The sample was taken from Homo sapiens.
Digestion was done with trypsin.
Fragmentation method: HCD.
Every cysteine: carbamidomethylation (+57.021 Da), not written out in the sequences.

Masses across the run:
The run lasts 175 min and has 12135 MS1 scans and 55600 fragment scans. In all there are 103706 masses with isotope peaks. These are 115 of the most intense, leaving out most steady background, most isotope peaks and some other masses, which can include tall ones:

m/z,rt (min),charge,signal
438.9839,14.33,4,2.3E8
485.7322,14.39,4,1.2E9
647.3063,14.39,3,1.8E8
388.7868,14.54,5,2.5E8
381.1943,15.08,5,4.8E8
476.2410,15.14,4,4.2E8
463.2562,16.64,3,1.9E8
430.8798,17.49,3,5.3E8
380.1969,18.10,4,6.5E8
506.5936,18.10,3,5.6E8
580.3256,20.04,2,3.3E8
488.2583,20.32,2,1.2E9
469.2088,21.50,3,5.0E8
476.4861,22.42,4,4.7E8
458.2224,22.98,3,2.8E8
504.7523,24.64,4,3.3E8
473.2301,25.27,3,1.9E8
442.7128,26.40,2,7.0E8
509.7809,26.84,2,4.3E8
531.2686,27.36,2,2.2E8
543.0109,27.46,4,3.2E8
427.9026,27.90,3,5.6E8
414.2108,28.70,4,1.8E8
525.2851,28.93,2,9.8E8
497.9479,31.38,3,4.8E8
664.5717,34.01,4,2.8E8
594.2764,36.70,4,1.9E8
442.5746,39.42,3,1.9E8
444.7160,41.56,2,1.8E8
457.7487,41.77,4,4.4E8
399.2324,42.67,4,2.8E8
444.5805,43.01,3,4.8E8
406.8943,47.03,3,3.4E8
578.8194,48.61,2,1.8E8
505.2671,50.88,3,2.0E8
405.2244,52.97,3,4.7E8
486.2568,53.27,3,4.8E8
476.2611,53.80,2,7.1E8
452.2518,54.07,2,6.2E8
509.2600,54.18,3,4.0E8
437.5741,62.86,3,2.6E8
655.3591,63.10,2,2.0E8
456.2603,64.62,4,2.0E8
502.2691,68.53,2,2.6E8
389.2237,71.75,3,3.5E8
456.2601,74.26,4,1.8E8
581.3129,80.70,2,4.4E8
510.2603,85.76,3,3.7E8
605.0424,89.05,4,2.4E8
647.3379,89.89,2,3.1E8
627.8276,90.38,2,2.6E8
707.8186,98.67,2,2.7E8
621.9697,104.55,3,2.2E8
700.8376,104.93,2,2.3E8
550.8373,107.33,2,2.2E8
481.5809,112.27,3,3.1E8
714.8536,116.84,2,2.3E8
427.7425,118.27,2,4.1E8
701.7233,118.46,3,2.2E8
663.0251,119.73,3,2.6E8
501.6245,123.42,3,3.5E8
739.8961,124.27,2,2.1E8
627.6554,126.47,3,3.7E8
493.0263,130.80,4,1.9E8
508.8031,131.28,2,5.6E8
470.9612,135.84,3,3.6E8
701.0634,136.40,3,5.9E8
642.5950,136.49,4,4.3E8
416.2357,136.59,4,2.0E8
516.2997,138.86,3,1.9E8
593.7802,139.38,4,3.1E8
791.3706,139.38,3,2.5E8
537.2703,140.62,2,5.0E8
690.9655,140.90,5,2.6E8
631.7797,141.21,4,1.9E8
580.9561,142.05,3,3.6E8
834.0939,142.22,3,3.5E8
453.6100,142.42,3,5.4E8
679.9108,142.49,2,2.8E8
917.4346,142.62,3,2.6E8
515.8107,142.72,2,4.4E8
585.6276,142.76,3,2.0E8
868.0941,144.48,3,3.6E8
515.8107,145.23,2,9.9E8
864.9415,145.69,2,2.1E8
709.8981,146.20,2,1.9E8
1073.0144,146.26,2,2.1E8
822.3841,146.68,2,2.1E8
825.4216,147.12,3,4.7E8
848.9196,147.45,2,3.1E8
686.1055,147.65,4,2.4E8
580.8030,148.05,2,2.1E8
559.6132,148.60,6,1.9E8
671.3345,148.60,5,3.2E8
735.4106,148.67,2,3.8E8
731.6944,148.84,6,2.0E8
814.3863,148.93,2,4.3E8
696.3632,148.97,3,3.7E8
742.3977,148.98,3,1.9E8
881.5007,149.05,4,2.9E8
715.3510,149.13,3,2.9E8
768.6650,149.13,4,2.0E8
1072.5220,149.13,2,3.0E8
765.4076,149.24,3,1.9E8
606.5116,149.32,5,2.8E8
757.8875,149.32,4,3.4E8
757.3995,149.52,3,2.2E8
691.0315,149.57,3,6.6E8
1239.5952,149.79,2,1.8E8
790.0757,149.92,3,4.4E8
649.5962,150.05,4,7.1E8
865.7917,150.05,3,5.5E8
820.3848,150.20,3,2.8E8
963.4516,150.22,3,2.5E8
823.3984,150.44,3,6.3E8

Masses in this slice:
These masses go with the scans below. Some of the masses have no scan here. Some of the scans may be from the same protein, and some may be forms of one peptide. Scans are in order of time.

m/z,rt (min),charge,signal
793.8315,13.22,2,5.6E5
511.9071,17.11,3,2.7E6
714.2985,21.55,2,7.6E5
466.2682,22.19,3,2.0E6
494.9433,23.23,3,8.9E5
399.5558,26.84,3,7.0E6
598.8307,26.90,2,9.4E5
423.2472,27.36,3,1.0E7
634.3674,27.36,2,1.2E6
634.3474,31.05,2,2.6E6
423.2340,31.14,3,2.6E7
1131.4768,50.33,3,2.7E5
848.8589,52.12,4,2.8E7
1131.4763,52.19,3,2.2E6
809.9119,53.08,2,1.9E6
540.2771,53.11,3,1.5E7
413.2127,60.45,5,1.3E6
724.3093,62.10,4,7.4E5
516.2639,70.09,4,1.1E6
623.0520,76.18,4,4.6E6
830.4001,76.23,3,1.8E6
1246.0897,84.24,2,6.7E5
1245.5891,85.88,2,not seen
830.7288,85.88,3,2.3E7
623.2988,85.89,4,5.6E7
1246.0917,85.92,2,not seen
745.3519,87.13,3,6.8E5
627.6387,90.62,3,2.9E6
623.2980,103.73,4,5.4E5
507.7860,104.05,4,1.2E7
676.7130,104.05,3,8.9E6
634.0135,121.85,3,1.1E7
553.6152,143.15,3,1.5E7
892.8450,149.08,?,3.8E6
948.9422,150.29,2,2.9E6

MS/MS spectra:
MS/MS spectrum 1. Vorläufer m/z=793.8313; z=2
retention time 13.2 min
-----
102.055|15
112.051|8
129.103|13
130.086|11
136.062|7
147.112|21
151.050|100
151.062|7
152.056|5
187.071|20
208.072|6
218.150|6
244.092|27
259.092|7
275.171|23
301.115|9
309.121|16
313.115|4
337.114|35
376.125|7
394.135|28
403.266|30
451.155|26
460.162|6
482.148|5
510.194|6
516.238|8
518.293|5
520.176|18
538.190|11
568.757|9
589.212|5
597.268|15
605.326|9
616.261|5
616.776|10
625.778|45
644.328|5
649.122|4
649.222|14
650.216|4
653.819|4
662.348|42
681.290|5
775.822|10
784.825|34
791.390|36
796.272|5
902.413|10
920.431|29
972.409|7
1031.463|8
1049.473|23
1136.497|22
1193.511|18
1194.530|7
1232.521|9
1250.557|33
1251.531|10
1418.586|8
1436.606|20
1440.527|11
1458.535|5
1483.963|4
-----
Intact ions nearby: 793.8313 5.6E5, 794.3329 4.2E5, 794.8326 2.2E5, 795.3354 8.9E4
Putative peptide: not identified

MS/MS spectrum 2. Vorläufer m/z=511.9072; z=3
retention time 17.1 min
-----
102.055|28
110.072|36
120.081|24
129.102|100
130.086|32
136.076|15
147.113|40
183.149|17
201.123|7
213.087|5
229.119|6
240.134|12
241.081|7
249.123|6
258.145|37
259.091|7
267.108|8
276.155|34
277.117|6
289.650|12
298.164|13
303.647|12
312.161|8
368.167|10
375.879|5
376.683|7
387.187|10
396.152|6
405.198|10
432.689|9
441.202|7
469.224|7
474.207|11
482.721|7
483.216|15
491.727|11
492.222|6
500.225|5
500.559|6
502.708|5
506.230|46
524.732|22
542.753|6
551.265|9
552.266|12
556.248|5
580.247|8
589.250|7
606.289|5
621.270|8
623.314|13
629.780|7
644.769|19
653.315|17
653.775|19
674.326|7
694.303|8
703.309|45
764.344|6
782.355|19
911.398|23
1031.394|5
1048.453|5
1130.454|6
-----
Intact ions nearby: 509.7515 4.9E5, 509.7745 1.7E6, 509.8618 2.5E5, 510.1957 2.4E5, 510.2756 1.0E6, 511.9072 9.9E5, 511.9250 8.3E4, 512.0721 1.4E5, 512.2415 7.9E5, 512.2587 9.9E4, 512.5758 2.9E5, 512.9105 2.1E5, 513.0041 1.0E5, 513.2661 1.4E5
Putative peptide: KVEEHEETFEEK
Confidence: very high
Assigned peaks: immonium E = 102.055; immonium H = 110.072; immonium F = 120.081; y1-H2O = 129.102; y1-NH3 = 130.086; y1 = 147.113; VE-CO internal = 201.123; VE internal = 229.119; EE-H2O internal = 241.081; TF internal = 249.123; y2-H2O = 258.145; EE internal = 259.091; EH internal = 267.108; y2 = 276.155; FE internal = 277.117; b5-NH3++ = 303.647; b5++ = 312.161; b6-NH3++ = 368.167; b6++ = 376.683; y3-H2O = 387.187; EEH internal = 396.152; y3 = 405.198; b7-NH3++ = 432.689; b7++ = 441.202; b4-NH3 = 469.224; b8-H2O++ = 482.721; b8-NH3++ = 483.216; b8++ = 491.727; precursor-NH3+++ = 506.230; y8++ = 524.732; y4 = 552.266; y9-H2O++ = 580.247; y9++ = 589.250; b5-NH3 = 606.289; b10-NH3++ = 621.270; b5 = 623.314; b10++ = 629.780; y10-H2O++ = 644.769; y5 = 653.315; y10++ = 653.775; b11++ = 694.303; y11++ = 703.309; y6-H2O = 764.344; y6 = 782.355; y7 = 911.398; y8 = 1048.453

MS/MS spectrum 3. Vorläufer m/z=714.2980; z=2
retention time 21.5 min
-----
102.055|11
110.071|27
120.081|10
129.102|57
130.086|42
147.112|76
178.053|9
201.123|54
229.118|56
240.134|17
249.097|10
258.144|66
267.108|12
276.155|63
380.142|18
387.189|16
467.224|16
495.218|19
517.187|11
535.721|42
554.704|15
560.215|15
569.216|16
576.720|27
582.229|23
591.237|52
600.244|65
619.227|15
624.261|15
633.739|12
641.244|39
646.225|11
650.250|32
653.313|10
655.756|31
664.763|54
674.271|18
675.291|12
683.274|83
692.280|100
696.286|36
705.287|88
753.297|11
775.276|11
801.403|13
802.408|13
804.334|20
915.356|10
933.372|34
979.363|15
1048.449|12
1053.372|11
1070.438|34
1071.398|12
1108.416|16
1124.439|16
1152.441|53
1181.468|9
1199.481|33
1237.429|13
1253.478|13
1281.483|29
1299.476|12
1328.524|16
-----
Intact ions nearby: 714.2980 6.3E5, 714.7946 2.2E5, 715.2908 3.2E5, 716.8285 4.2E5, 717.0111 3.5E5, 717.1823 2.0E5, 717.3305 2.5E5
Compared with scan 2, this peptide measures about 106.12 Da lighter. Recurring here: scan 2's y1, y2 and y5. Shifted by that mass, divided by the ion's charge: that scan's b10++ to 576.720 (b9++ here), b11++ to 641.244 (b10++ here).
Putative peptide: VEEHEETFEEK with a sodium ion in place of a proton (+21.982 Da); the site is not settled
Confidence: high
Assigned peaks: immonium E = 102.055; immonium H = 110.071; immonium F = 120.081; y1-H2O = 129.102; y1-NH3 = 130.086; y1 = 147.112; a2 = 201.123; b2 = 229.118; EH-H2O internal = 249.097; y2-H2O = 258.144; EH internal = 267.108; y2 = 276.155; y3-H2O = 387.189; a4 = 467.224; b4 = 495.218; y8++ = 535.721; b9++ = 576.720; y9-H2O++ = 591.237; y9++ = 600.244; b5 = 624.261; b10++ = 641.244; y5 = 653.313; y10-H2O++ = 655.756; y10++ = 664.763; precursor-H2O++ = 705.287; b6 = 775.276; y6 = 804.334; y7 = 933.372; y8 = 1070.438; a9 = 1124.439; b9 = 1152.441; y9-H2O = 1181.468; y9 = 1199.481; b10 = 1281.483; y10 = 1328.524

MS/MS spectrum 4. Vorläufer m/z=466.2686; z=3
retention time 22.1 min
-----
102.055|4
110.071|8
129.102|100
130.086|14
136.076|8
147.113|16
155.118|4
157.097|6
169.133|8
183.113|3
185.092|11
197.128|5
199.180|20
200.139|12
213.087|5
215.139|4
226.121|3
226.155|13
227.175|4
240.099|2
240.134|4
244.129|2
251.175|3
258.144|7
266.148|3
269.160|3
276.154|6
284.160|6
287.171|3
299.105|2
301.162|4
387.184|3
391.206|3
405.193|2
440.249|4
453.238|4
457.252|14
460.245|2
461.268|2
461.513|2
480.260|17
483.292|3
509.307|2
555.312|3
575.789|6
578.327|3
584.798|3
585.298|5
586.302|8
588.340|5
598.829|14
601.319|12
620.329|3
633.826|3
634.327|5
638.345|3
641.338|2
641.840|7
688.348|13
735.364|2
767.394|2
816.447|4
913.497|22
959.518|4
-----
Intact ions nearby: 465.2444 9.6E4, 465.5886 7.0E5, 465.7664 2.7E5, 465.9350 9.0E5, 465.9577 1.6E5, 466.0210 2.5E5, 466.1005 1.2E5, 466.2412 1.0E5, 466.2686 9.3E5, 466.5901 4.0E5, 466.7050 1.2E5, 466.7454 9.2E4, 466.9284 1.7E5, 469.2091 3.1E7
Putative peptide: AKSPVPKSPVEEK with an M+1 precursor
Confidence: very high
Assigned peaks: immonium E = 102.055; y1-H2O = 129.102; y1-NH3 = 130.086; y1 = 147.113; b2-NH3 = 183.113; b2 = 200.139; y2-H2O = 258.144; SPV-H2O internal = 266.148; b3-H2O = 269.160; y2 = 276.154; SPV internal = 284.160; b3 = 287.171; y5++ = 301.162; y3-H2O = 387.184; y3 = 405.193; y8++ = 457.252; b5 = 483.292; PVPKS internal = 509.307; y10++ = 555.312; y11++ = 598.829; y5 = 601.319; PKSPVE internal = 638.345; y6 = 688.348; y7 = 816.447; y8 = 913.497

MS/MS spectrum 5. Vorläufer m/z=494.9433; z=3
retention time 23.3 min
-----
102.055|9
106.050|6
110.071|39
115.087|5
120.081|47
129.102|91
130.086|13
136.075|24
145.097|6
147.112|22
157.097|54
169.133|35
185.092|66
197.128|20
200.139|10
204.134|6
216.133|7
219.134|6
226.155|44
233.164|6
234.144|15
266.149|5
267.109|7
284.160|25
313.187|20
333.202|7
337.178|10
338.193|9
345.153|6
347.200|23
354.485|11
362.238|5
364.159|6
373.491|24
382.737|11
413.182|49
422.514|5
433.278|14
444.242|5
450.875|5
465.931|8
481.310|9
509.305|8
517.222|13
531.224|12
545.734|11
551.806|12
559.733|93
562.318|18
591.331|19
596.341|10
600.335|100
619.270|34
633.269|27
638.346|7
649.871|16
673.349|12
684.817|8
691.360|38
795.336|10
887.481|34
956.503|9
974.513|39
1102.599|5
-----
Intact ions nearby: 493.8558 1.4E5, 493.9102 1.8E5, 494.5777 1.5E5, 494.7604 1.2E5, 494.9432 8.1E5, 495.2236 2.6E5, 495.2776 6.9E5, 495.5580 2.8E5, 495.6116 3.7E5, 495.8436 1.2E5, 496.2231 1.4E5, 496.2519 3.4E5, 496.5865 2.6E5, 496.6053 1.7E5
Putative peptide: SPVPKSPVEEAKSK
Confidence: very high
Assigned peaks: immonium E = 102.055; y1-H2O = 129.102; y1-NH3 = 130.086; y1 = 147.112; a2 = 157.097; PV-CO internal = 169.133; b2 = 185.092; PV internal = 197.128; AK internal = 200.139; y2-H2O = 216.133; PK internal = 226.155; y2 = 234.144; b3-H2O = 266.149; b3 = 284.160; PKS internal = 313.187; y6-H2O++ = 337.178; b7-H2O++ = 338.193; b7++ = 347.200; y3 = 362.238; y4 = 433.278; y8++ = 444.242; y13+++ = 465.931; a5 = 481.310; b5 = 509.305; y10++ = 551.806; y5 = 562.318; y11-H2O++ = 591.331; b6 = 596.341; y11++ = 600.335; PKSPVE internal = 638.346; y12++ = 649.871; y6-H2O = 673.349; y6 = 691.360; y8 = 887.481; y9-H2O = 956.503; y9 = 974.513; y10 = 1102.599

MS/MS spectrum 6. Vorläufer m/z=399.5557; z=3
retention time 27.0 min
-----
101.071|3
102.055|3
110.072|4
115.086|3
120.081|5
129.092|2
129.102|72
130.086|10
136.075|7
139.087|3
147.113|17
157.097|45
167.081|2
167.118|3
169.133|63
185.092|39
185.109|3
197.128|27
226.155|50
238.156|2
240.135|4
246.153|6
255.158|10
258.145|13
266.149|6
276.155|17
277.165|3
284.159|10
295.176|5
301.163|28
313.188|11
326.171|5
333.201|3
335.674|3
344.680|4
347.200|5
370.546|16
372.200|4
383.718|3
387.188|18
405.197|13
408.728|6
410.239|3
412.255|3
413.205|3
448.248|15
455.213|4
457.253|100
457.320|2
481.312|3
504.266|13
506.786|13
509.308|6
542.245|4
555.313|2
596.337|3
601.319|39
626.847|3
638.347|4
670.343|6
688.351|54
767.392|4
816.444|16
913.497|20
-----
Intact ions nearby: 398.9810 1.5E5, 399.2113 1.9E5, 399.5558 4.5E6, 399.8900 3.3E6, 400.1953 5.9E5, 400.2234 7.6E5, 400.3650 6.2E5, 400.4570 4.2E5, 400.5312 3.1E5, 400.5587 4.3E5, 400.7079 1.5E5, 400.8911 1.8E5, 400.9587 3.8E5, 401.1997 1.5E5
Putative peptide: SPVPKSPVEEK
Confidence: very high
Assigned peaks: immonium E = 102.055; y1-H2O = 129.102; y1-NH3 = 130.086; y1 = 147.113; a2 = 157.097; b2-H2O = 167.081; PV-CO internal = 169.133; b2 = 185.092; PV internal = 197.128; PK internal = 226.155; b5-H2O++ = 246.153; b5++ = 255.158; y2-H2O = 258.145; b3-H2O = 266.149; y2 = 276.155; b3 = 284.159; PKS-H2O internal = 295.176; y5++ = 301.163; PKS internal = 313.188; PVE internal = 326.171; y6-H2O++ = 335.674; y6++ = 344.680; b7++ = 347.200; y10+++ = 370.546; y3-H2O = 387.188; y3 = 405.197; y7++ = 408.728; PKSP internal = 410.239; VPKS internal = 412.255; SPVE internal = 413.205; y8-H2O++ = 448.248; PVEE internal = 455.213; y8++ = 457.253; a5 = 481.312; y4 = 504.266; y9++ = 506.786; b5 = 509.308; y10++ = 555.313; b6 = 596.337; y5 = 601.319; PKSPVE internal = 638.347; y6-H2O = 670.343; y6 = 688.351; y7 = 816.444; y8 = 913.497

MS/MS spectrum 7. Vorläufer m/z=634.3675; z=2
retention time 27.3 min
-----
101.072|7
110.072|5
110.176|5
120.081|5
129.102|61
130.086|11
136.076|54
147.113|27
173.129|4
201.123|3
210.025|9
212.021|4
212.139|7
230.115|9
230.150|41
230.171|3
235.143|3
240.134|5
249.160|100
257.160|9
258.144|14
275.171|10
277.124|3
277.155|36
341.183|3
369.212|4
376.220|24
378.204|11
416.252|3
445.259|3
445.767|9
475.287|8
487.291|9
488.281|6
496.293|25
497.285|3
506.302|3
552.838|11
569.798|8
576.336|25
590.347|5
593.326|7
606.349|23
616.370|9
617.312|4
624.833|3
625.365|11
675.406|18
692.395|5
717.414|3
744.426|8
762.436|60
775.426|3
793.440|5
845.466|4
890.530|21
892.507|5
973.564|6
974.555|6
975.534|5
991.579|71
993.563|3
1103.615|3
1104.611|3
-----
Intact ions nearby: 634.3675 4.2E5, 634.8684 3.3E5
Putative peptide: YITKSVTVTQK
Confidence: very high
Assigned peaks: immonium Q = 101.072; y1-H2O = 129.102; y1-NH3 = 130.086; immonium Y = 136.076; y1 = 147.113; VT-CO internal = 173.129; VT internal = 201.123; TK-H2O internal = 212.139; TQ internal = 230.115; TK internal = 230.150; a2 = 249.160; y2-H2O = 257.160; y2-NH3 = 258.144; y2 = 275.171; b2 = 277.155; y3 = 376.220; b3 = 378.204; TKSV internal = 416.252; y8++ = 445.767; y4 = 475.287; y9-H2O++ = 487.291; b4-H2O = 488.281; y9++ = 496.293; b9++ = 497.285; b4 = 506.302; y10++ = 552.838; y5 = 576.336; b5 = 593.326; precursor-H2O++ = 625.365; y6 = 675.406; b6 = 692.395; y7-H2O = 744.426; y7 = 762.436; b7-H2O = 775.426; b7 = 793.440; y8 = 890.530; b8 = 892.507; y9-H2O = 973.564; y9-NH3 = 974.555; y9 = 991.579; b9 = 993.563; b10-H2O = 1103.615; b10-H2O M+1 = 1104.611

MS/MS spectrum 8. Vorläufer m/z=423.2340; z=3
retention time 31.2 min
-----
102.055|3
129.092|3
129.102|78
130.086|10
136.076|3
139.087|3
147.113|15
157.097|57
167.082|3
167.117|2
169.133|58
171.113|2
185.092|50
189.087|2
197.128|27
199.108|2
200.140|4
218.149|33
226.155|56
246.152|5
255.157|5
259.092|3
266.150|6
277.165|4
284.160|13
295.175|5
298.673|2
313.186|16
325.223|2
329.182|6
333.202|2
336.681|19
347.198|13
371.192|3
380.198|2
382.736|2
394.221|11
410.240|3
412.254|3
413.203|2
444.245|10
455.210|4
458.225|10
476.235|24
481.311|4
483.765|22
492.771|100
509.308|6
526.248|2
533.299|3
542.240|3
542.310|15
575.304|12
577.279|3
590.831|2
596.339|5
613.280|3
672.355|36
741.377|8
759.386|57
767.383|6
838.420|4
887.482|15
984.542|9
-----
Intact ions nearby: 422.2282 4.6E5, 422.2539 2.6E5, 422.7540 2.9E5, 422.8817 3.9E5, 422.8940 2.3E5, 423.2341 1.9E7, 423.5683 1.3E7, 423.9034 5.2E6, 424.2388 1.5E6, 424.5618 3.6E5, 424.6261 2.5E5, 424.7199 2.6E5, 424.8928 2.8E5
Compared with scan 5, the neutral mass is about 215.13 Da lighter. Recurring here: that scan's b2, b3, b5, b6 and y1. Moved by the same mass, divided by the ion's charge: that scan's y4 to 218.149 (y2 here), y6 to 476.235 (y4 here), y8 to 672.355 (y6 here), y8++ to 336.681 (y6++ here), y9 to 759.386 (y7 here).
Putative peptide: SPVPKSPVEEAK
Confidence: very high
Assigned peaks: immonium E = 102.055; y1-H2O = 129.102; y1-NH3 = 130.086; y1 = 147.113; a2 = 157.097; b2-H2O = 167.082; PV-CO internal = 169.133; b2 = 185.092; PV internal = 197.128; y2-H2O = 200.140; y2 = 218.149; PK internal = 226.155; b5-H2O++ = 246.152; b5++ = 255.157; EE internal = 259.092; b3-H2O = 266.150; b3 = 284.160; PKS-H2O internal = 295.175; b6++ = 298.673; PKS internal = 313.186; VPK internal = 325.223; y3-H2O = 329.182; y6++ = 336.681; y7-H2O++ = 371.192; y7++ = 380.198; y11+++ = 394.221; PKSP internal = 410.240; VPKS internal = 412.254; SPVE internal = 413.203; y8++ = 444.245; PVEE internal = 455.210; y4-H2O = 458.225; y4 = 476.235; a5 = 481.311; y9-H2O++ = 483.765; y9++ = 492.771; b5 = 509.308; PVEEA internal = 526.248; y10-H2O++ = 533.299; y10++ = 542.310; y5 = 575.304; y11++ = 590.831; b6 = 596.339; y6 = 672.355; y7-H2O = 741.377; y7 = 759.386; y8 = 887.482; y9 = 984.542

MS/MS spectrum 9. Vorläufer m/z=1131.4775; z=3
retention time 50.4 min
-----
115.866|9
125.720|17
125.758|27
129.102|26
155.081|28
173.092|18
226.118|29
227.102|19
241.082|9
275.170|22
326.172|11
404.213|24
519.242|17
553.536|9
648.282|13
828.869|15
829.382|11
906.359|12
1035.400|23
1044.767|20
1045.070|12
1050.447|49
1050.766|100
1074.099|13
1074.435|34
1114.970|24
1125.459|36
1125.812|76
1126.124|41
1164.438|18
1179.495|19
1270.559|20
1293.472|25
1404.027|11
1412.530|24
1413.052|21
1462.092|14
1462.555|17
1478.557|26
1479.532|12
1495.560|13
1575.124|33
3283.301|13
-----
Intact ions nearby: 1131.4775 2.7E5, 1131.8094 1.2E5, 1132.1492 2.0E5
Putative peptide: ATAPEVKEEEGEKEEEEGQEEEEEEDEGAK
Confidence: high
Assigned peaks: y1-H2O = 129.102; b2-H2O = 155.081; b2 = 173.092; b3-H2O = 226.118; PE internal = 227.102; y3 = 275.170; y4 = 404.213; y5 = 519.242; y6 = 648.282; b15++ = 828.869; y8 = 906.359; y9 = 1035.400; b19++ = 1050.447; y28+++ = 1074.099; y28+++ M+1 = 1074.435; b20++ = 1114.970; precursor-H2O+++ = 1125.459; precursor-NH3+++ = 1125.812; y10 = 1164.438; b21++ = 1179.495; b12 = 1270.559; y11 = 1293.472; y24-NH3++ = 1404.027; y24++ = 1412.530; y25++ = 1462.092; y13 = 1478.557; y27++ = 1575.124

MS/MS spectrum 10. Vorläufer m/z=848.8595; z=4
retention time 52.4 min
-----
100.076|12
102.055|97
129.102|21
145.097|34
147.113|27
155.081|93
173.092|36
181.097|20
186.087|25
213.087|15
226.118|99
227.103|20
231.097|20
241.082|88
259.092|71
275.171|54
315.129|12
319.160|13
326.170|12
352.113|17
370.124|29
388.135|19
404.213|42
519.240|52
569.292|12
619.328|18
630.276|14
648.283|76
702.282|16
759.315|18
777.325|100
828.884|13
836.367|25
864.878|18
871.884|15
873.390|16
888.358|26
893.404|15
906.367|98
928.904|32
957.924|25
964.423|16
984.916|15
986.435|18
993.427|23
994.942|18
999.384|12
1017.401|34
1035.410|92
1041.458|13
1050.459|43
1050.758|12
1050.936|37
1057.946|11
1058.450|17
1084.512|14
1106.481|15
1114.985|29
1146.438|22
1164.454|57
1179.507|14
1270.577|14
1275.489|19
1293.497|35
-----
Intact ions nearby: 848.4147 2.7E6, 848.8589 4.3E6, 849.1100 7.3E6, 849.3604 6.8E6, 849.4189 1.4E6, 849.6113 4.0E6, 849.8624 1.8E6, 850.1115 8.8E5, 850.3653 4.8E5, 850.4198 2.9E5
The same neutral mass as scan 9, in a different charge state, but 2 min later. Recurring here: scan 9's y3, y4, y5, y6, y8, y9, y10 and y11.
Putative peptide: ATAPEVKEEEGEKEEEEGQEEEEEEDEGAK
Confidence: very high
Assigned peaks: immonium E = 102.055; y1-H2O = 129.102; a2 = 145.097; y1 = 147.113; b2-H2O = 155.081; b2 = 173.092; GQ internal = 186.087; b3-H2O = 226.118; PE internal = 227.103; EE-CO internal = 231.097; EE-H2O internal = 241.082; EE internal = 259.092; y3 = 275.171; EGQ internal = 315.129; PEV internal = 326.170; EEE-H2O internal = 370.124; EEE internal = 388.135; y4 = 404.213; y5 = 519.240; b6 = 569.292; y6-H2O = 630.276; y6 = 648.283; y7-H2O = 759.315; y7 = 777.325; b15++ = 828.884; y8-H2O = 888.358; b16++ = 893.404; y8 = 906.367; b17++ = 957.924; b18++ = 986.435; y9-H2O = 1017.401; y9 = 1035.410; b19-H2O++ = 1041.458; b19++ = 1050.459; b10 = 1084.512; b20-NH3++ = 1106.481; b20++ = 1114.985; y10-H2O = 1146.438; y10 = 1164.454; b21++ = 1179.507; b12 = 1270.577; y11-H2O = 1275.489; y11 = 1293.497

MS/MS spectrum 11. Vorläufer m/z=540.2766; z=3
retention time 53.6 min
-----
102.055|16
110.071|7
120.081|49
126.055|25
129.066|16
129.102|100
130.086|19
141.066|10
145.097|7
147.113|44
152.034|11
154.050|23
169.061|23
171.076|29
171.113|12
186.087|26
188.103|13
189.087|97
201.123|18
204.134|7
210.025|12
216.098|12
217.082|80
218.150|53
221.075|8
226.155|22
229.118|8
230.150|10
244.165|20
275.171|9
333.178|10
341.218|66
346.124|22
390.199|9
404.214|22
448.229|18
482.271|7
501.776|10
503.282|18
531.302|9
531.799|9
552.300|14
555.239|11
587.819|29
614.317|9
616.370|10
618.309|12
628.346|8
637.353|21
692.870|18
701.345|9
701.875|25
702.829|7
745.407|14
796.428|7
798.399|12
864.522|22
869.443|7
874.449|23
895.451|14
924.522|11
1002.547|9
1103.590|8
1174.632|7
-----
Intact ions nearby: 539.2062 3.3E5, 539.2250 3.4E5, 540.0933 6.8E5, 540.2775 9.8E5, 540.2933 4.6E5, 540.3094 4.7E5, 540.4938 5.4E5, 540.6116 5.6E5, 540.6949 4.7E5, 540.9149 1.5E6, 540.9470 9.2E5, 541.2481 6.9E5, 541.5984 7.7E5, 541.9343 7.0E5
Putative peptide: SEEVATKEELVADAK
Confidence: very high
Assigned peaks: immonium E = 102.055; y1-H2O = 129.102; y1-NH3 = 130.086; y1 = 147.113; VA internal = 171.113; a2 = 189.087; y2-NH3 = 201.123; b2 = 217.082; y2 = 218.150; EV internal = 229.118; TK internal = 230.150; y3 = 333.178; b3 = 346.124; y4 = 404.214; y9++ = 501.776; y5 = 503.282; y10++ = 552.300; y11++ = 587.819; y6 = 616.370; y12-H2O++ = 628.346; y12++ = 637.353; y13-H2O++ = 692.870; b13++ = 701.345; y13++ = 701.875; y7 = 745.407; y8 = 874.449; y9 = 1002.547; y10 = 1103.590; y11 = 1174.632

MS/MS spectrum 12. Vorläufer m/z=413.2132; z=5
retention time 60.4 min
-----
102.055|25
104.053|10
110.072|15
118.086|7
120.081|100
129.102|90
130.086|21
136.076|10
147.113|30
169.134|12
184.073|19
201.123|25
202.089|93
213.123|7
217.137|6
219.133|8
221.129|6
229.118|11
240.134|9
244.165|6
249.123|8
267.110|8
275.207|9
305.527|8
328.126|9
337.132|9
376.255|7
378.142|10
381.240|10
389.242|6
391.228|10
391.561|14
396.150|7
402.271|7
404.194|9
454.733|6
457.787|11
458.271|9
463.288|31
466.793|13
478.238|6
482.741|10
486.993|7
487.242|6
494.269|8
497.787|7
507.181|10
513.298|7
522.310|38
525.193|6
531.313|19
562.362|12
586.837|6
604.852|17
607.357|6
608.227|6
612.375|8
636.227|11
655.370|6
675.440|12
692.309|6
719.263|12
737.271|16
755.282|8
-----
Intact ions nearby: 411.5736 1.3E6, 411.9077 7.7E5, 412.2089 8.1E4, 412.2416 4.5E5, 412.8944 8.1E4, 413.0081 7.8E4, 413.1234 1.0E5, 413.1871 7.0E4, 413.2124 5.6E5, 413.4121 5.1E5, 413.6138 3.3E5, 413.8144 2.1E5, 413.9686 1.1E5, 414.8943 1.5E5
Putative peptide: VEEHEETFEEKLVSTKK
Confidence: very high
Assigned peaks: immonium E = 102.055; immonium H = 110.072; immonium F = 120.081; y1-H2O = 129.102; y1-NH3 = 130.086; y1 = 147.113; a2 = 201.123; TF-CO internal = 221.129; b2 = 229.118; TF internal = 249.123; EH internal = 267.110; y2 = 275.207; y3 = 376.255; EEH-H2O internal = 378.142; EEH internal = 396.150; y7++ = 402.271; y8-H2O++ = 457.787; y4 = 463.288; y8++ = 466.793; y9-H2O++ = 522.310; EEHE internal = 525.193; y9++ = 531.313; y5 = 562.362; y10++ = 604.852; y11++ = 655.370; y6 = 675.440

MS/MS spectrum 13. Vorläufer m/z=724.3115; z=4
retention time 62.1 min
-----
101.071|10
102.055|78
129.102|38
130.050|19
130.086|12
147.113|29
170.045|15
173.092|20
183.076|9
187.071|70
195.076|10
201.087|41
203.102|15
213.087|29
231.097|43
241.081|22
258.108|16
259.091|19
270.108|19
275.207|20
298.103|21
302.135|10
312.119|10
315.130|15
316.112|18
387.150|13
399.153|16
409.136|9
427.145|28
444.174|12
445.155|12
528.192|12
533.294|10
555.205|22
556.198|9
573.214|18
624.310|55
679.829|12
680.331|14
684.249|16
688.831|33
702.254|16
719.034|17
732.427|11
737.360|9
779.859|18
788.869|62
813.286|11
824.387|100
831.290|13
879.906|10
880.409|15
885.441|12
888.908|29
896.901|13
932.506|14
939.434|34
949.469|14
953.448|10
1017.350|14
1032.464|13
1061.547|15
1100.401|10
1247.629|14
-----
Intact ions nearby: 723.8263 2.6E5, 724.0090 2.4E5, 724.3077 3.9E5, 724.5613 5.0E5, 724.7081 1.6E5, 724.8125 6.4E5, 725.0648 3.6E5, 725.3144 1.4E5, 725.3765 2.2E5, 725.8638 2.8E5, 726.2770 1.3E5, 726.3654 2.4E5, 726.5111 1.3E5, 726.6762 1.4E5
Putative peptide: EEGEQEEGETEAEAEGEEAEAKEEKK
Confidence: very high
Assigned peaks: immonium Q = 101.071; a1 = 102.055; y1-H2O = 129.102; y1-NH3 = 130.086; y1 = 147.113; EA-CO internal = 173.092; EA-H2O internal = 183.076; EG internal = 187.071; EA internal = 201.087; a2 = 231.097; b2-H2O = 241.081; EQ internal = 258.108; b2 = 259.091; y2 = 275.207; b3-H2O = 298.103; TEA internal = 302.135; GEQ internal = 315.130; b3 = 316.112; EQE internal = 387.150; b4-H2O = 427.145; EGEQ internal = 444.174; b4 = 445.155; y4 = 533.294; b5-H2O = 555.205; b5 = 573.214; y11++ = 624.310; y12-H2O++ = 679.829; y12-H2O++ M+1 = 680.331; b6-H2O = 684.249; y12++ = 688.831; b6 = 702.254; y6 = 732.427; y14-H2O++ = 779.859; y14++ = 788.869; b7-H2O = 813.286; y15++ = 824.387; b7 = 831.290; y16-H2O++ = 879.906; y16-H2O++ M+1 = 880.409; y16++ = 888.908; y8 = 932.506; y17++ = 939.434; b9 = 1017.350; y19++ = 1032.464; y9 = 1061.547; b10-H2O = 1100.401

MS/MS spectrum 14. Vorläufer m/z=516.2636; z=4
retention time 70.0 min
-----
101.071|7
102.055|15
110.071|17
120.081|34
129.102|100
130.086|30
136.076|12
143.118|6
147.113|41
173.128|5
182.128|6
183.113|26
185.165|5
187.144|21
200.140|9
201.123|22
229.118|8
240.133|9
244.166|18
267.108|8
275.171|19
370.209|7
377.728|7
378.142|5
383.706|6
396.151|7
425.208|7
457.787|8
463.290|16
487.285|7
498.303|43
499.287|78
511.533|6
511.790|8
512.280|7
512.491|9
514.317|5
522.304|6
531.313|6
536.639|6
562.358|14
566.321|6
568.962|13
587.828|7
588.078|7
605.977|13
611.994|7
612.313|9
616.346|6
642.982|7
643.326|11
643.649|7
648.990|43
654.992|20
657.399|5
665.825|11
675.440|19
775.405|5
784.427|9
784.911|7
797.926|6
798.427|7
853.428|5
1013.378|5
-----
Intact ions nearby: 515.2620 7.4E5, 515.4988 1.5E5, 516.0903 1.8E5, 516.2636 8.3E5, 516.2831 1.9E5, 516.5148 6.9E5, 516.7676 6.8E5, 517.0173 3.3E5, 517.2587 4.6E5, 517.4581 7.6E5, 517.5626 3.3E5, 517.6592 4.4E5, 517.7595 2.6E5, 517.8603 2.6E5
The same neutral mass as scan 12, at another charge, but 10 min later. Shared peaks include scan 12's b2, y1, y4, y5, y6 and y9++.
Putative peptide: VEEHEETFEEKLVSTKK
Confidence: very high
Assigned peaks: immonium E = 102.055; immonium H = 110.071; immonium F = 120.081; y1-H2O = 129.102; y1-NH3 = 130.086; y1 = 147.113; a2 = 201.123; b2 = 229.118; EEH-H2O internal = 378.142; EEH internal = 396.151; y8-H2O++ = 457.787; y4 = 463.290; y9-H2O++ = 522.304; y9++ = 531.313; y5 = 562.358; y14+++ = 568.962; y16+++ = 654.992; y6 = 675.440; y13-H2O++ = 775.405

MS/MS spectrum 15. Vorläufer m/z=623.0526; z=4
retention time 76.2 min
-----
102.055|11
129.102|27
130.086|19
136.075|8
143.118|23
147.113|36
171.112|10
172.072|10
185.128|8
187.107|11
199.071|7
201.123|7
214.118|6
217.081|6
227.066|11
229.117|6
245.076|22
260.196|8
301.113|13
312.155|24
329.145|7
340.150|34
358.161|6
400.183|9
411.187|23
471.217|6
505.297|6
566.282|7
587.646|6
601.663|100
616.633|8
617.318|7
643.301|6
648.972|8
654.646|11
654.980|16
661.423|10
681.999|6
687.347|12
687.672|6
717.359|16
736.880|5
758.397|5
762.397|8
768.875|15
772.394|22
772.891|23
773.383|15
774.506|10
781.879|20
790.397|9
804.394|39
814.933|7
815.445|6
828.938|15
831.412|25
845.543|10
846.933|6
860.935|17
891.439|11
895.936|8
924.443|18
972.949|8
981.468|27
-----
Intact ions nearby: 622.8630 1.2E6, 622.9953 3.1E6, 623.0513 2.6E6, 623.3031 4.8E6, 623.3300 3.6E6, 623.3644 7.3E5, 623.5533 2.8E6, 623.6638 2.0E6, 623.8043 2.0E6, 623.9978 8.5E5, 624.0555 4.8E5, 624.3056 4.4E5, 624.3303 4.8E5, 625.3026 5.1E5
Putative peptide: EDIAVNGEVEGKEEVEQETKEK
Confidence: very high
Assigned peaks: a1 = 102.055; y1-H2O = 129.102; y1-NH3 = 130.086; y1 = 147.113; a2 = 217.081; b2-H2O = 227.066; b2 = 245.076; NGE internal = 301.113; b3-H2O = 340.150; b3 = 358.161; VNGE internal = 400.183; b4-H2O = 411.187; y4 = 505.297; y16+++ = 616.633; y5-NH3 = 617.318; y17+++ = 654.646; y17+++ M+1 = 654.980; y18+++ = 687.672; y12++ = 717.359; y6 = 762.397; y13++ = 781.879; y14++ = 831.412; y7 = 891.439; y15++ = 895.936; y16++ = 924.443; y17-NH3++ = 972.949; y17++ = 981.468

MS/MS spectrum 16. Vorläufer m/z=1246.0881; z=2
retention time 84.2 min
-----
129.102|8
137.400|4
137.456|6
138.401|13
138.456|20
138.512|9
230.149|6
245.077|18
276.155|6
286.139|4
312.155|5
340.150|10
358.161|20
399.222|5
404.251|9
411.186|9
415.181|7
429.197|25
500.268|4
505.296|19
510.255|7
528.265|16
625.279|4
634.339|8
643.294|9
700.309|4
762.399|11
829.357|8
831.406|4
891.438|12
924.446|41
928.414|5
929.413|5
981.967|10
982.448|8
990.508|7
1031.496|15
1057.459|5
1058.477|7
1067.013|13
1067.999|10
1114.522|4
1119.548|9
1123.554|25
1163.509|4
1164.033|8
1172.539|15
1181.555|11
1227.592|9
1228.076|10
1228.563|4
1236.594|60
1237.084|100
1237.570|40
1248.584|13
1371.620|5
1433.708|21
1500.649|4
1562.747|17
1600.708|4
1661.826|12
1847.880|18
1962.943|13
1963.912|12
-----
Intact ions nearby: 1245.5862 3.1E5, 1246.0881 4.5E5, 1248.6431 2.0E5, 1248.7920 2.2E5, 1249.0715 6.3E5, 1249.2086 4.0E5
Putative peptide: EDIAVN(+0.98)GEVEGKEEVEQETKEK with an M+1 precursor
Confidence: high
Assigned peaks: y1-H2O = 129.102; TK internal = 230.149; b2 = 245.077; y2 = 276.155; AVN(+0.98) internal = 286.139; b3-H2O = 340.150; b3 = 358.161; DIAV internal = 399.222; y3 = 404.251; b4-H2O = 411.186; GEVE internal = 415.181; b4 = 429.197; a5 = 500.268; y4 = 505.296; b5-H2O = 510.255; b5 = 528.265; b6-H2O = 625.279; y5 = 634.339; b6 = 643.294; b7 = 700.309; y6 = 762.399; b8 = 829.357; y14++ = 831.406; y7 = 891.438; y16++ = 924.446; b9 = 928.414; b9 M+1 = 929.413; y17++ = 981.967; y8 = 990.508; y18++ = 1031.496; b10 = 1057.459; y19++ = 1067.013; y9 = 1119.548; y20++ = 1123.554; b21-NH3++ = 1164.033; b21++ = 1172.539; precursor-H2O++ = 1236.594; precursor-NH3++ = 1237.084; y10 = 1248.584; b13 = 1371.620; y12 = 1433.708; b14 = 1500.649; y13 = 1562.747; y14 = 1661.826; y16 = 1847.880

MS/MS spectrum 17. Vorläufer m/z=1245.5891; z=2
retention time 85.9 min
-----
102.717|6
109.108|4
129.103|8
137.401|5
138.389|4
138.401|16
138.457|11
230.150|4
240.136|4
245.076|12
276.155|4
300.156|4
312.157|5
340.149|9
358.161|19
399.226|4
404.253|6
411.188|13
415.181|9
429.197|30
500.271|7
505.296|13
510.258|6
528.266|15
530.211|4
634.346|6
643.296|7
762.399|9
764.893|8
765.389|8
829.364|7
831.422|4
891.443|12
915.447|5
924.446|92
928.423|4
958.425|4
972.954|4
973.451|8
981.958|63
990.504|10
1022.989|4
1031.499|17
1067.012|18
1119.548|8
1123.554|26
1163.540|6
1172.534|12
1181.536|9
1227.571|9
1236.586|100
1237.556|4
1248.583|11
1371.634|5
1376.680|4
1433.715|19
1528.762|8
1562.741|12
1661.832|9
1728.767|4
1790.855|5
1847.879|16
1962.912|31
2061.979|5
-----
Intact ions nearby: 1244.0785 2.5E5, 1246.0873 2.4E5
Relative to scan 15, the neutral mass is about 0.98 Da heavier. Recurring here: scan 15's b2, b3, y4, y6, y7, y14++ and y16++. Shifted by that mass, divided by the ion's charge: scan 15's y17++ to 981.958.
Putative peptide: EDIAVN(+0.98)GEVEGKEEVEQETKEK
Confidence: very high
Assigned peaks: y1-H2O = 129.103; TK internal = 230.150; b2 = 245.076; y2 = 276.155; DIA internal = 300.156; b3-H2O = 340.149; b3 = 358.161; DIAV internal = 399.226; y3 = 404.253; b4-H2O = 411.188; GEVE internal = 415.181; b4 = 429.197; a5 = 500.271; y4 = 505.296; b5-H2O = 510.258; b5 = 528.266; y5 = 634.346; b6 = 643.296; y6 = 762.399; b8 = 829.364; y14++ = 831.422; y7 = 891.443; y16-H2O++ = 915.447; y16++ = 924.446; b9 = 928.423; y17-H2O++ = 972.954; y17-NH3++ = 973.451; y17++ = 981.958; y8 = 990.504; y18-NH3++ = 1022.989; y18++ = 1031.499; y19++ = 1067.012; y9 = 1119.548; y20++ = 1123.554; b21-H2O++ = 1163.540; b21++ = 1172.534; precursor-H2O++ = 1236.586; y10 = 1248.583; b13 = 1371.634; y11 = 1376.680; y12 = 1433.715; y13 = 1562.741; y14 = 1661.832; b16 = 1728.767; y15 = 1790.855; y16 = 1847.879; y17 = 1962.912; y18 = 2061.979

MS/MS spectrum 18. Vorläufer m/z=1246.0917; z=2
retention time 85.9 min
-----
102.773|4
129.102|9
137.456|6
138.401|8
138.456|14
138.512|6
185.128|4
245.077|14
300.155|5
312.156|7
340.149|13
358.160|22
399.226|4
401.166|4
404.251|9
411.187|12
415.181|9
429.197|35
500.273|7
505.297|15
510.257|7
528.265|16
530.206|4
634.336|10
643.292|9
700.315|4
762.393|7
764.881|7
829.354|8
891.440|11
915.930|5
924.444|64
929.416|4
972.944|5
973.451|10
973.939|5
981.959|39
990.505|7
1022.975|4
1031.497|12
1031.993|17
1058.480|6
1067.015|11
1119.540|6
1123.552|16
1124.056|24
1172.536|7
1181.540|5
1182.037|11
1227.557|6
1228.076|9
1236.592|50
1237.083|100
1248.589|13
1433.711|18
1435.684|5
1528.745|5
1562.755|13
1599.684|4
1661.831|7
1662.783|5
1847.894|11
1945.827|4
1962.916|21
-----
Putative peptide: EDIAVN(+0.98)GEVEGKEEVEQETKEK with an M+1 precursor
Confidence: high
Assigned peaks: y1-H2O = 129.102; IA internal = 185.128; b2 = 245.077; DIA internal = 300.155; b3-H2O = 340.149; b3 = 358.160; DIAV internal = 399.226; VN(+0.98)GE internal = 401.166; y3 = 404.251; b4-H2O = 411.187; GEVE internal = 415.181; b4 = 429.197; a5 = 500.273; y4 = 505.297; b5-H2O = 510.257; b5 = 528.265; y5 = 634.336; b6 = 643.292; b7 = 700.315; y6 = 762.393; b8 = 829.354; y7 = 891.440; y16-NH3++ = 915.930; y16++ = 924.444; y17-H2O++ = 972.944; y17-NH3++ = 973.451; y17++ = 981.959; y8 = 990.505; y18-NH3++ = 1022.975; y18++ = 1031.497; y18++ M+1 = 1031.993; y19++ = 1067.015; y9 = 1119.540; y20++ = 1123.552; y20++ M+1 = 1124.056; b21++ = 1172.536; precursor-H2O++ = 1236.592; precursor-NH3++ = 1237.083; y10 = 1248.589; y12 = 1433.711; y13 = 1562.755; y14 = 1661.831; y16 = 1847.894; y17 = 1962.916

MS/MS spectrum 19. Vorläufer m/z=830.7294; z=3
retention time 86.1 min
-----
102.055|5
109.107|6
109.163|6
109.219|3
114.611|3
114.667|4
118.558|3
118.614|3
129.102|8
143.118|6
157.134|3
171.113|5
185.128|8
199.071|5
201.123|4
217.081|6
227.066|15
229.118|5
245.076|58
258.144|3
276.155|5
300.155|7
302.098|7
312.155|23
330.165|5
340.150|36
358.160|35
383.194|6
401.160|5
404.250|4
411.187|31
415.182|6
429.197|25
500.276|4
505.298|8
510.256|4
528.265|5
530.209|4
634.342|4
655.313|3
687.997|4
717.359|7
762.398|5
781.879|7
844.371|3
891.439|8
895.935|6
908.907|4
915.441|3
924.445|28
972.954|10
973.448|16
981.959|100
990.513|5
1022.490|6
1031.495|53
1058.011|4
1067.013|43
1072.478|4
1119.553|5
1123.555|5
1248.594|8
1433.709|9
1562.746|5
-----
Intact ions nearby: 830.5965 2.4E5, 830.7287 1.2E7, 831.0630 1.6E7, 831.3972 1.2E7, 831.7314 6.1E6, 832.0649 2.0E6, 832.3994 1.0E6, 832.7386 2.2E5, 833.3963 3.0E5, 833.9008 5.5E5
The same neutral mass as scan 17, at another charge and at about the same time. The peaks in common include scan 17's y10, y12, y13, y16++, y17++, y18++, y19++ and y20++.
Putative peptide: EDIAVN(+0.98)GEVEGKEEVEQETKEK
Confidence: very high
Assigned peaks: a1 = 102.055; y1-H2O = 129.102; AV-CO internal = 143.118; IA-CO internal = 157.134; AV internal = 171.113; IA internal = 185.128; DI-CO internal = 201.123; a2 = 217.081; b2-H2O = 227.066; DI internal = 229.118; b2 = 245.076; y2-H2O = 258.144; y2 = 276.155; DIA internal = 300.155; N(+0.98)GE internal = 302.098; a3 = 330.165; b3-H2O = 340.150; b3 = 358.160; y3 = 404.250; b4-H2O = 411.187; GEVE internal = 415.182; b4 = 429.197; y4 = 505.298; b5-H2O = 510.256; b5 = 528.265; y5 = 634.342; y12++ = 717.359; y6 = 762.398; y13++ = 781.879; y7 = 891.439; y15++ = 895.935; y16-H2O++ = 915.441; y16++ = 924.445; y17-H2O++ = 972.954; y17-NH3++ = 973.448; y17++ = 981.959; y8 = 990.513; y18-H2O++ = 1022.490; y18++ = 1031.495; y19-H2O++ = 1058.011; y19++ = 1067.013; y9 = 1119.553; y20++ = 1123.555; y10 = 1248.594; y12 = 1433.709; y13 = 1562.746

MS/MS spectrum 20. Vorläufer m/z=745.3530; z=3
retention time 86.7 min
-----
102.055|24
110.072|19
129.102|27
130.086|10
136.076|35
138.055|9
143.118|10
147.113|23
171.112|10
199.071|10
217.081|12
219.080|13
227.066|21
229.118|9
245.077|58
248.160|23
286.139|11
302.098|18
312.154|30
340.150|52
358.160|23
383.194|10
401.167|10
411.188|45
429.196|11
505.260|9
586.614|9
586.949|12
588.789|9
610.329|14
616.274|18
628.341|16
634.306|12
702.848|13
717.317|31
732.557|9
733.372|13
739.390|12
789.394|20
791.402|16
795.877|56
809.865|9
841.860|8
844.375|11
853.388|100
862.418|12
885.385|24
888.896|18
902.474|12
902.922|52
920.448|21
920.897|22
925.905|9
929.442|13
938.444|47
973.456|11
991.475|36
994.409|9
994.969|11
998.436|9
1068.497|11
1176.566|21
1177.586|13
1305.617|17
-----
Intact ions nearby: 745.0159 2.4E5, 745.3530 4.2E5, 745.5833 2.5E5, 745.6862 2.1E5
Putative peptide: EDIAVN(+0.98)GEVEGKEEVEQETK with an M+1 precursor
Confidence: high
Assigned peaks: a1 = 102.055; y1-H2O = 129.102; y1-NH3 = 130.086; AV-CO internal = 143.118; y1 = 147.113; AV internal = 171.112; a2 = 217.081; b2-H2O = 227.066; DI internal = 229.118; b2 = 245.077; y2 = 248.160; AVN(+0.98) internal = 286.139; N(+0.98)GE internal = 302.098; b3-H2O = 340.150; b3 = 358.160; VN(+0.98)GE internal = 401.167; b4-H2O = 411.188; b4 = 429.196; y4 = 505.260; y10++ = 588.789; y5 = 634.306; y12++ = 702.848; y6 = 733.372; y14++ = 795.877; y15-H2O++ = 844.375; y15++ = 853.388; y7 = 862.418; y16++ = 902.922; y17-H2O++ = 929.442; y17++ = 938.444; y8-H2O = 973.456; y10 = 1176.566; y11 = 1305.617

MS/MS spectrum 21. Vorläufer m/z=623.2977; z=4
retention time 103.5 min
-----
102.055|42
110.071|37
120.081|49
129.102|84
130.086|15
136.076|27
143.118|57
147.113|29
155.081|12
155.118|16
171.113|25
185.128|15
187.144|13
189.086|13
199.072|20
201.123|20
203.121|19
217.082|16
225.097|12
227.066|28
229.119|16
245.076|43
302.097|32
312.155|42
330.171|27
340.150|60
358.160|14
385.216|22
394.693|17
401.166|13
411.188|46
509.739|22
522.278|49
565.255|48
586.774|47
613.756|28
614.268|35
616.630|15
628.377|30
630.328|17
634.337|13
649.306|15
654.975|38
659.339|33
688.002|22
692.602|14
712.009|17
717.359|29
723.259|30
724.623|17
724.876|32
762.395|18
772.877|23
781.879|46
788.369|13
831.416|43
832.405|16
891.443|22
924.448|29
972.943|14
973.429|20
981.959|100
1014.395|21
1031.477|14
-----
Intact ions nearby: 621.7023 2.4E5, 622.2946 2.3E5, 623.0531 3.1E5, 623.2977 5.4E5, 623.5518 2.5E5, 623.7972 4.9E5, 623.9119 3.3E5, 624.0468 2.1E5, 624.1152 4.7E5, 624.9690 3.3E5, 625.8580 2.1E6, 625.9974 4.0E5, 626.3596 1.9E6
Same neutral mass as scan 17, at another charge, but 18 min later. Recurring here: scan 17's b3, y5, y6, y7, y14++, y16++, y17++ and y18++.
Putative peptide: EDIAVN(+0.98)GEVEGKEEVEQETKEK
Confidence: very high
Assigned peaks: a1 = 102.055; y1-H2O = 129.102; y1-NH3 = 130.086; AV-CO internal = 143.118; y1 = 147.113; AV internal = 171.113; IA internal = 185.128; DI-CO internal = 201.123; a2 = 217.082; b2-H2O = 227.066; DI internal = 229.119; b2 = 245.076; N(+0.98)GE internal = 302.097; a3 = 330.171; b3-H2O = 340.150; b3 = 358.160; VN(+0.98)GE internal = 401.166; b4-H2O = 411.188; y16+++ = 616.630; y5 = 634.337; y17+++ = 654.975; y18+++ = 688.002; y12++ = 717.359; y6 = 762.395; y13-H2O++ = 772.877; y13++ = 781.879; y14++ = 831.416; y7 = 891.443; y16++ = 924.448; y17-H2O++ = 972.943; y17++ = 981.959; y18++ = 1031.477

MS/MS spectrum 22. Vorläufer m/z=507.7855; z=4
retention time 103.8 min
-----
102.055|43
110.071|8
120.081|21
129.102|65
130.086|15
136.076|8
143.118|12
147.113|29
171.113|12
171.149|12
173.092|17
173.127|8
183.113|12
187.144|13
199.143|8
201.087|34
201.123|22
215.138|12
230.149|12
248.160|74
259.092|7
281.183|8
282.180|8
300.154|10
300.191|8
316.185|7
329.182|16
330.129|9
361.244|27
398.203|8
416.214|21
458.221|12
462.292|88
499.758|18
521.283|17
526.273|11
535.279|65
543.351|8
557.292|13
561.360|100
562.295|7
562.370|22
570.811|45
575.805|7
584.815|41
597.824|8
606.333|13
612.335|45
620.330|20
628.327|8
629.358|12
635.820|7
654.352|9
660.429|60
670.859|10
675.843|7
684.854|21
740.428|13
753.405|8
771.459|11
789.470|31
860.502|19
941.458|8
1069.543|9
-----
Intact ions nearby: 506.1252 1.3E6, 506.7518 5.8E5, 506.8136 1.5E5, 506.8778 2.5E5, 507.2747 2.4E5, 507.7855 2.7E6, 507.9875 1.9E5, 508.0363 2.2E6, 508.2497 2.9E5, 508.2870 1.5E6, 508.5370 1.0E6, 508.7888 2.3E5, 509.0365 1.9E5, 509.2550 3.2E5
Putative peptide: KAESPVKEEAVAEVVTITK
Confidence: very high
Assigned peaks: immonium E = 102.055; y1-H2O = 129.102; y1-NH3 = 130.086; AV-CO internal = 143.118; y1 = 147.113; AV internal = 171.113; VV-CO internal = 171.149; AE-CO internal = 173.092; VT-CO internal = 173.127; b2-NH3 = 183.113; TI-CO internal = 187.144; VV internal = 199.143; AE internal = 201.087; VT internal = 201.123; TI internal = 215.138; y2-H2O = 230.149; y2 = 248.160; EE internal = 259.092; y5++ = 281.183; VVT-H2O internal = 282.180; EAV internal = 300.154; VVT internal = 300.191; TIT internal = 316.185; b3 = 329.182; EEA internal = 330.129; y3 = 361.244; b4-H2O = 398.203; b4 = 416.214; KEEA internal = 458.221; y4 = 462.292; b9++ = 499.758; b10-H2O++ = 526.273; b10++ = 535.279; y5-H2O = 543.351; y5 = 561.360; b11-H2O++ = 575.805; b11++ = 584.815; b6 = 612.335; b12++ = 620.330; y6 = 660.429; b13-H2O++ = 675.843; b13++ = 684.854; b7 = 740.428; y7-H2O = 771.459; y7 = 789.470; y8 = 860.502; b10 = 1069.543

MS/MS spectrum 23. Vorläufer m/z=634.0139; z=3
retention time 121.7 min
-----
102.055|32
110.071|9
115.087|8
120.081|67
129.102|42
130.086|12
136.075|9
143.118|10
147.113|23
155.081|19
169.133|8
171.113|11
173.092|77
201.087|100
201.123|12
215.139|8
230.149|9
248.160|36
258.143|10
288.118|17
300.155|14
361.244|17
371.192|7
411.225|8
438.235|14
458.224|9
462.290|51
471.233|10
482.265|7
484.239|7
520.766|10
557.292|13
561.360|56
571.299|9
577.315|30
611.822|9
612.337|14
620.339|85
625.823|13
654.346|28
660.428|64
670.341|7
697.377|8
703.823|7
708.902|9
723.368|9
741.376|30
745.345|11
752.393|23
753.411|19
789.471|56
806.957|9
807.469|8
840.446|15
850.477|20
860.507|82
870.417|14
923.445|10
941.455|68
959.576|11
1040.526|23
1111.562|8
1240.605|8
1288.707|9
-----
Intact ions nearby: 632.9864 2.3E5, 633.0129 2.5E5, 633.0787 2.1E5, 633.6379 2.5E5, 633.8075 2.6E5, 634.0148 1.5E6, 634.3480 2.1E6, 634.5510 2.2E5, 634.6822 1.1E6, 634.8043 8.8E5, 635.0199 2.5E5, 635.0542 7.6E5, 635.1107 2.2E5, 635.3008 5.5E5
Against scan 22, the neutral mass is about 128.09 Da lighter. Shared peaks include that scan's y1, y2, y3, y4, y5, y6, y7 and y8. Moved by the same mass: that scan's b3 to 201.087 (b2 here), b4 to 288.118 (b3 here), b6 to 484.239 (b5 here), b7 to 612.337 (b6 here), b10 to 941.455 (b9 here).
Putative peptide: AESPVKEEAVAEVVTITK
Confidence: very high
Assigned peaks: immonium E = 102.055; y1-H2O = 129.102; y1-NH3 = 130.086; AV-CO internal = 143.118; y1 = 147.113; AV internal = 171.113; a2 = 173.092; b2 = 201.087; VT internal = 201.123; TI internal = 215.139; y2-H2O = 230.149; y2 = 248.160; KE internal = 258.143; b3 = 288.118; EAV internal = 300.155; y3 = 361.244; b7++ = 371.192; KEEA internal = 458.224; y4 = 462.290; b9++ = 471.233; b5 = 484.239; b10++ = 520.766; y5 = 561.360; b6 = 612.337; PVKEEA internal = 654.346; y6 = 660.428; b13++ = 670.341; y13++ = 708.902; b7-H2O = 723.368; b7 = 741.376; y7 = 789.471; y15++ = 806.957; y16++ = 850.477; y8 = 860.507; b8 = 870.417; b9-H2O = 923.445; b9 = 941.455; y9 = 959.576; b10 = 1040.526; b11 = 1111.562; b12 = 1240.605; y12 = 1288.707

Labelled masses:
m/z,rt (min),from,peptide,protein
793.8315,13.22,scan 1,not assigned,-
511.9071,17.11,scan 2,KVEEHEETFEEK,NEFM
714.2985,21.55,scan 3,VEEHEETFEEK with a sodium ion in place of a proton (+21.982 Da) (unlocalised),NEFM
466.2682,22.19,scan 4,AKSPVPKSPVEEK with an M+1 precursor,NEFM
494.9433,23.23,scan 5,SPVPKSPVEEAKSK,NEFM
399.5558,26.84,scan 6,SPVPKSPVEEK,NEFM
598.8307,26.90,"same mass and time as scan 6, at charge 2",SPVPKSPVEEK,NEFM
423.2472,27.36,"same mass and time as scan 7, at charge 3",YITKSVTVTQK,NEFM
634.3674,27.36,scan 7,YITKSVTVTQK,NEFM
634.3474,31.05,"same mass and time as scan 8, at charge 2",SPVPKSPVEEAK,NEFM
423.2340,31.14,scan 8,SPVPKSPVEEAK,NEFM
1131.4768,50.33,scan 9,ATAPEVKEEEGEKEEEEGQEEEEEEDEGAK,NEFM
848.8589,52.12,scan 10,ATAPEVKEEEGEKEEEEGQEEEEEEDEGAK,NEFM
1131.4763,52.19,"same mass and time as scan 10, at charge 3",ATAPEVKEEEGEKEEEEGQEEEEEEDEGAK,NEFM
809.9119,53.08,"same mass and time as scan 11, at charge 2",SEEVATKEELVADAK,NEFM
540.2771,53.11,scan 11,SEEVATKEELVADAK,NEFM
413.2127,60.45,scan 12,VEEHEETFEEKLVSTKK,NEFM
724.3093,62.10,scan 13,EEGEQEEGETEAEAEGEEAEAKEEKK,NEFM
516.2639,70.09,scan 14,VEEHEETFEEKLVSTKK,NEFM
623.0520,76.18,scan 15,EDIAVNGEVEGKEEVEQETKEK,NEFM
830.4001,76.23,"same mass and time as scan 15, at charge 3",EDIAVNGEVEGKEEVEQETKEK,NEFM
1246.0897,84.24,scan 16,EDIAVN(+0.98)GEVEGKEEVEQETKEK with an M+1 precursor,NEFM
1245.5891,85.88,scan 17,EDIAVN(+0.98)GEVEGKEEVEQETKEK,NEFM
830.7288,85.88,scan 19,EDIAVN(+0.98)GEVEGKEEVEQETKEK,NEFM
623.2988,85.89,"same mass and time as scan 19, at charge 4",EDIAVN(+0.98)GEVEGKEEVEQETKEK,NEFM
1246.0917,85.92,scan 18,EDIAVN(+0.98)GEVEGKEEVEQETKEK with an M+1 precursor,NEFM
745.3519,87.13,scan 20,EDIAVN(+0.98)GEVEGKEEVEQETK with an M+1 precursor,NEFM
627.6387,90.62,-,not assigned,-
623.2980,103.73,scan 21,EDIAVN(+0.98)GEVEGKEEVEQETKEK,NEFM
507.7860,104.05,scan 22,KAESPVKEEAVAEVVTITK,NEFM
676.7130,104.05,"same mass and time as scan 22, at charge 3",KAESPVKEEAVAEVVTITK,NEFM
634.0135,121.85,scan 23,AESPVKEEAVAEVVTITK,NEFM
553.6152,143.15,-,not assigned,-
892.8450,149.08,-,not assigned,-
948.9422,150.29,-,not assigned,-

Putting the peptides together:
- Scans 2, 3, 4, 5, 6, 7, 8, 9, 10, 11, 12, 13, 14, 15, 16, 17, 18, 19, 20, 21, 22 and 23: 15 peptides of Neurofilament medium polypeptide (NEFM, P07197). These scans cover residues 515-544, 562-587, 592-606, 613-625, 680-693, 733-751, 798-819 and 872-899 of its 916 residues.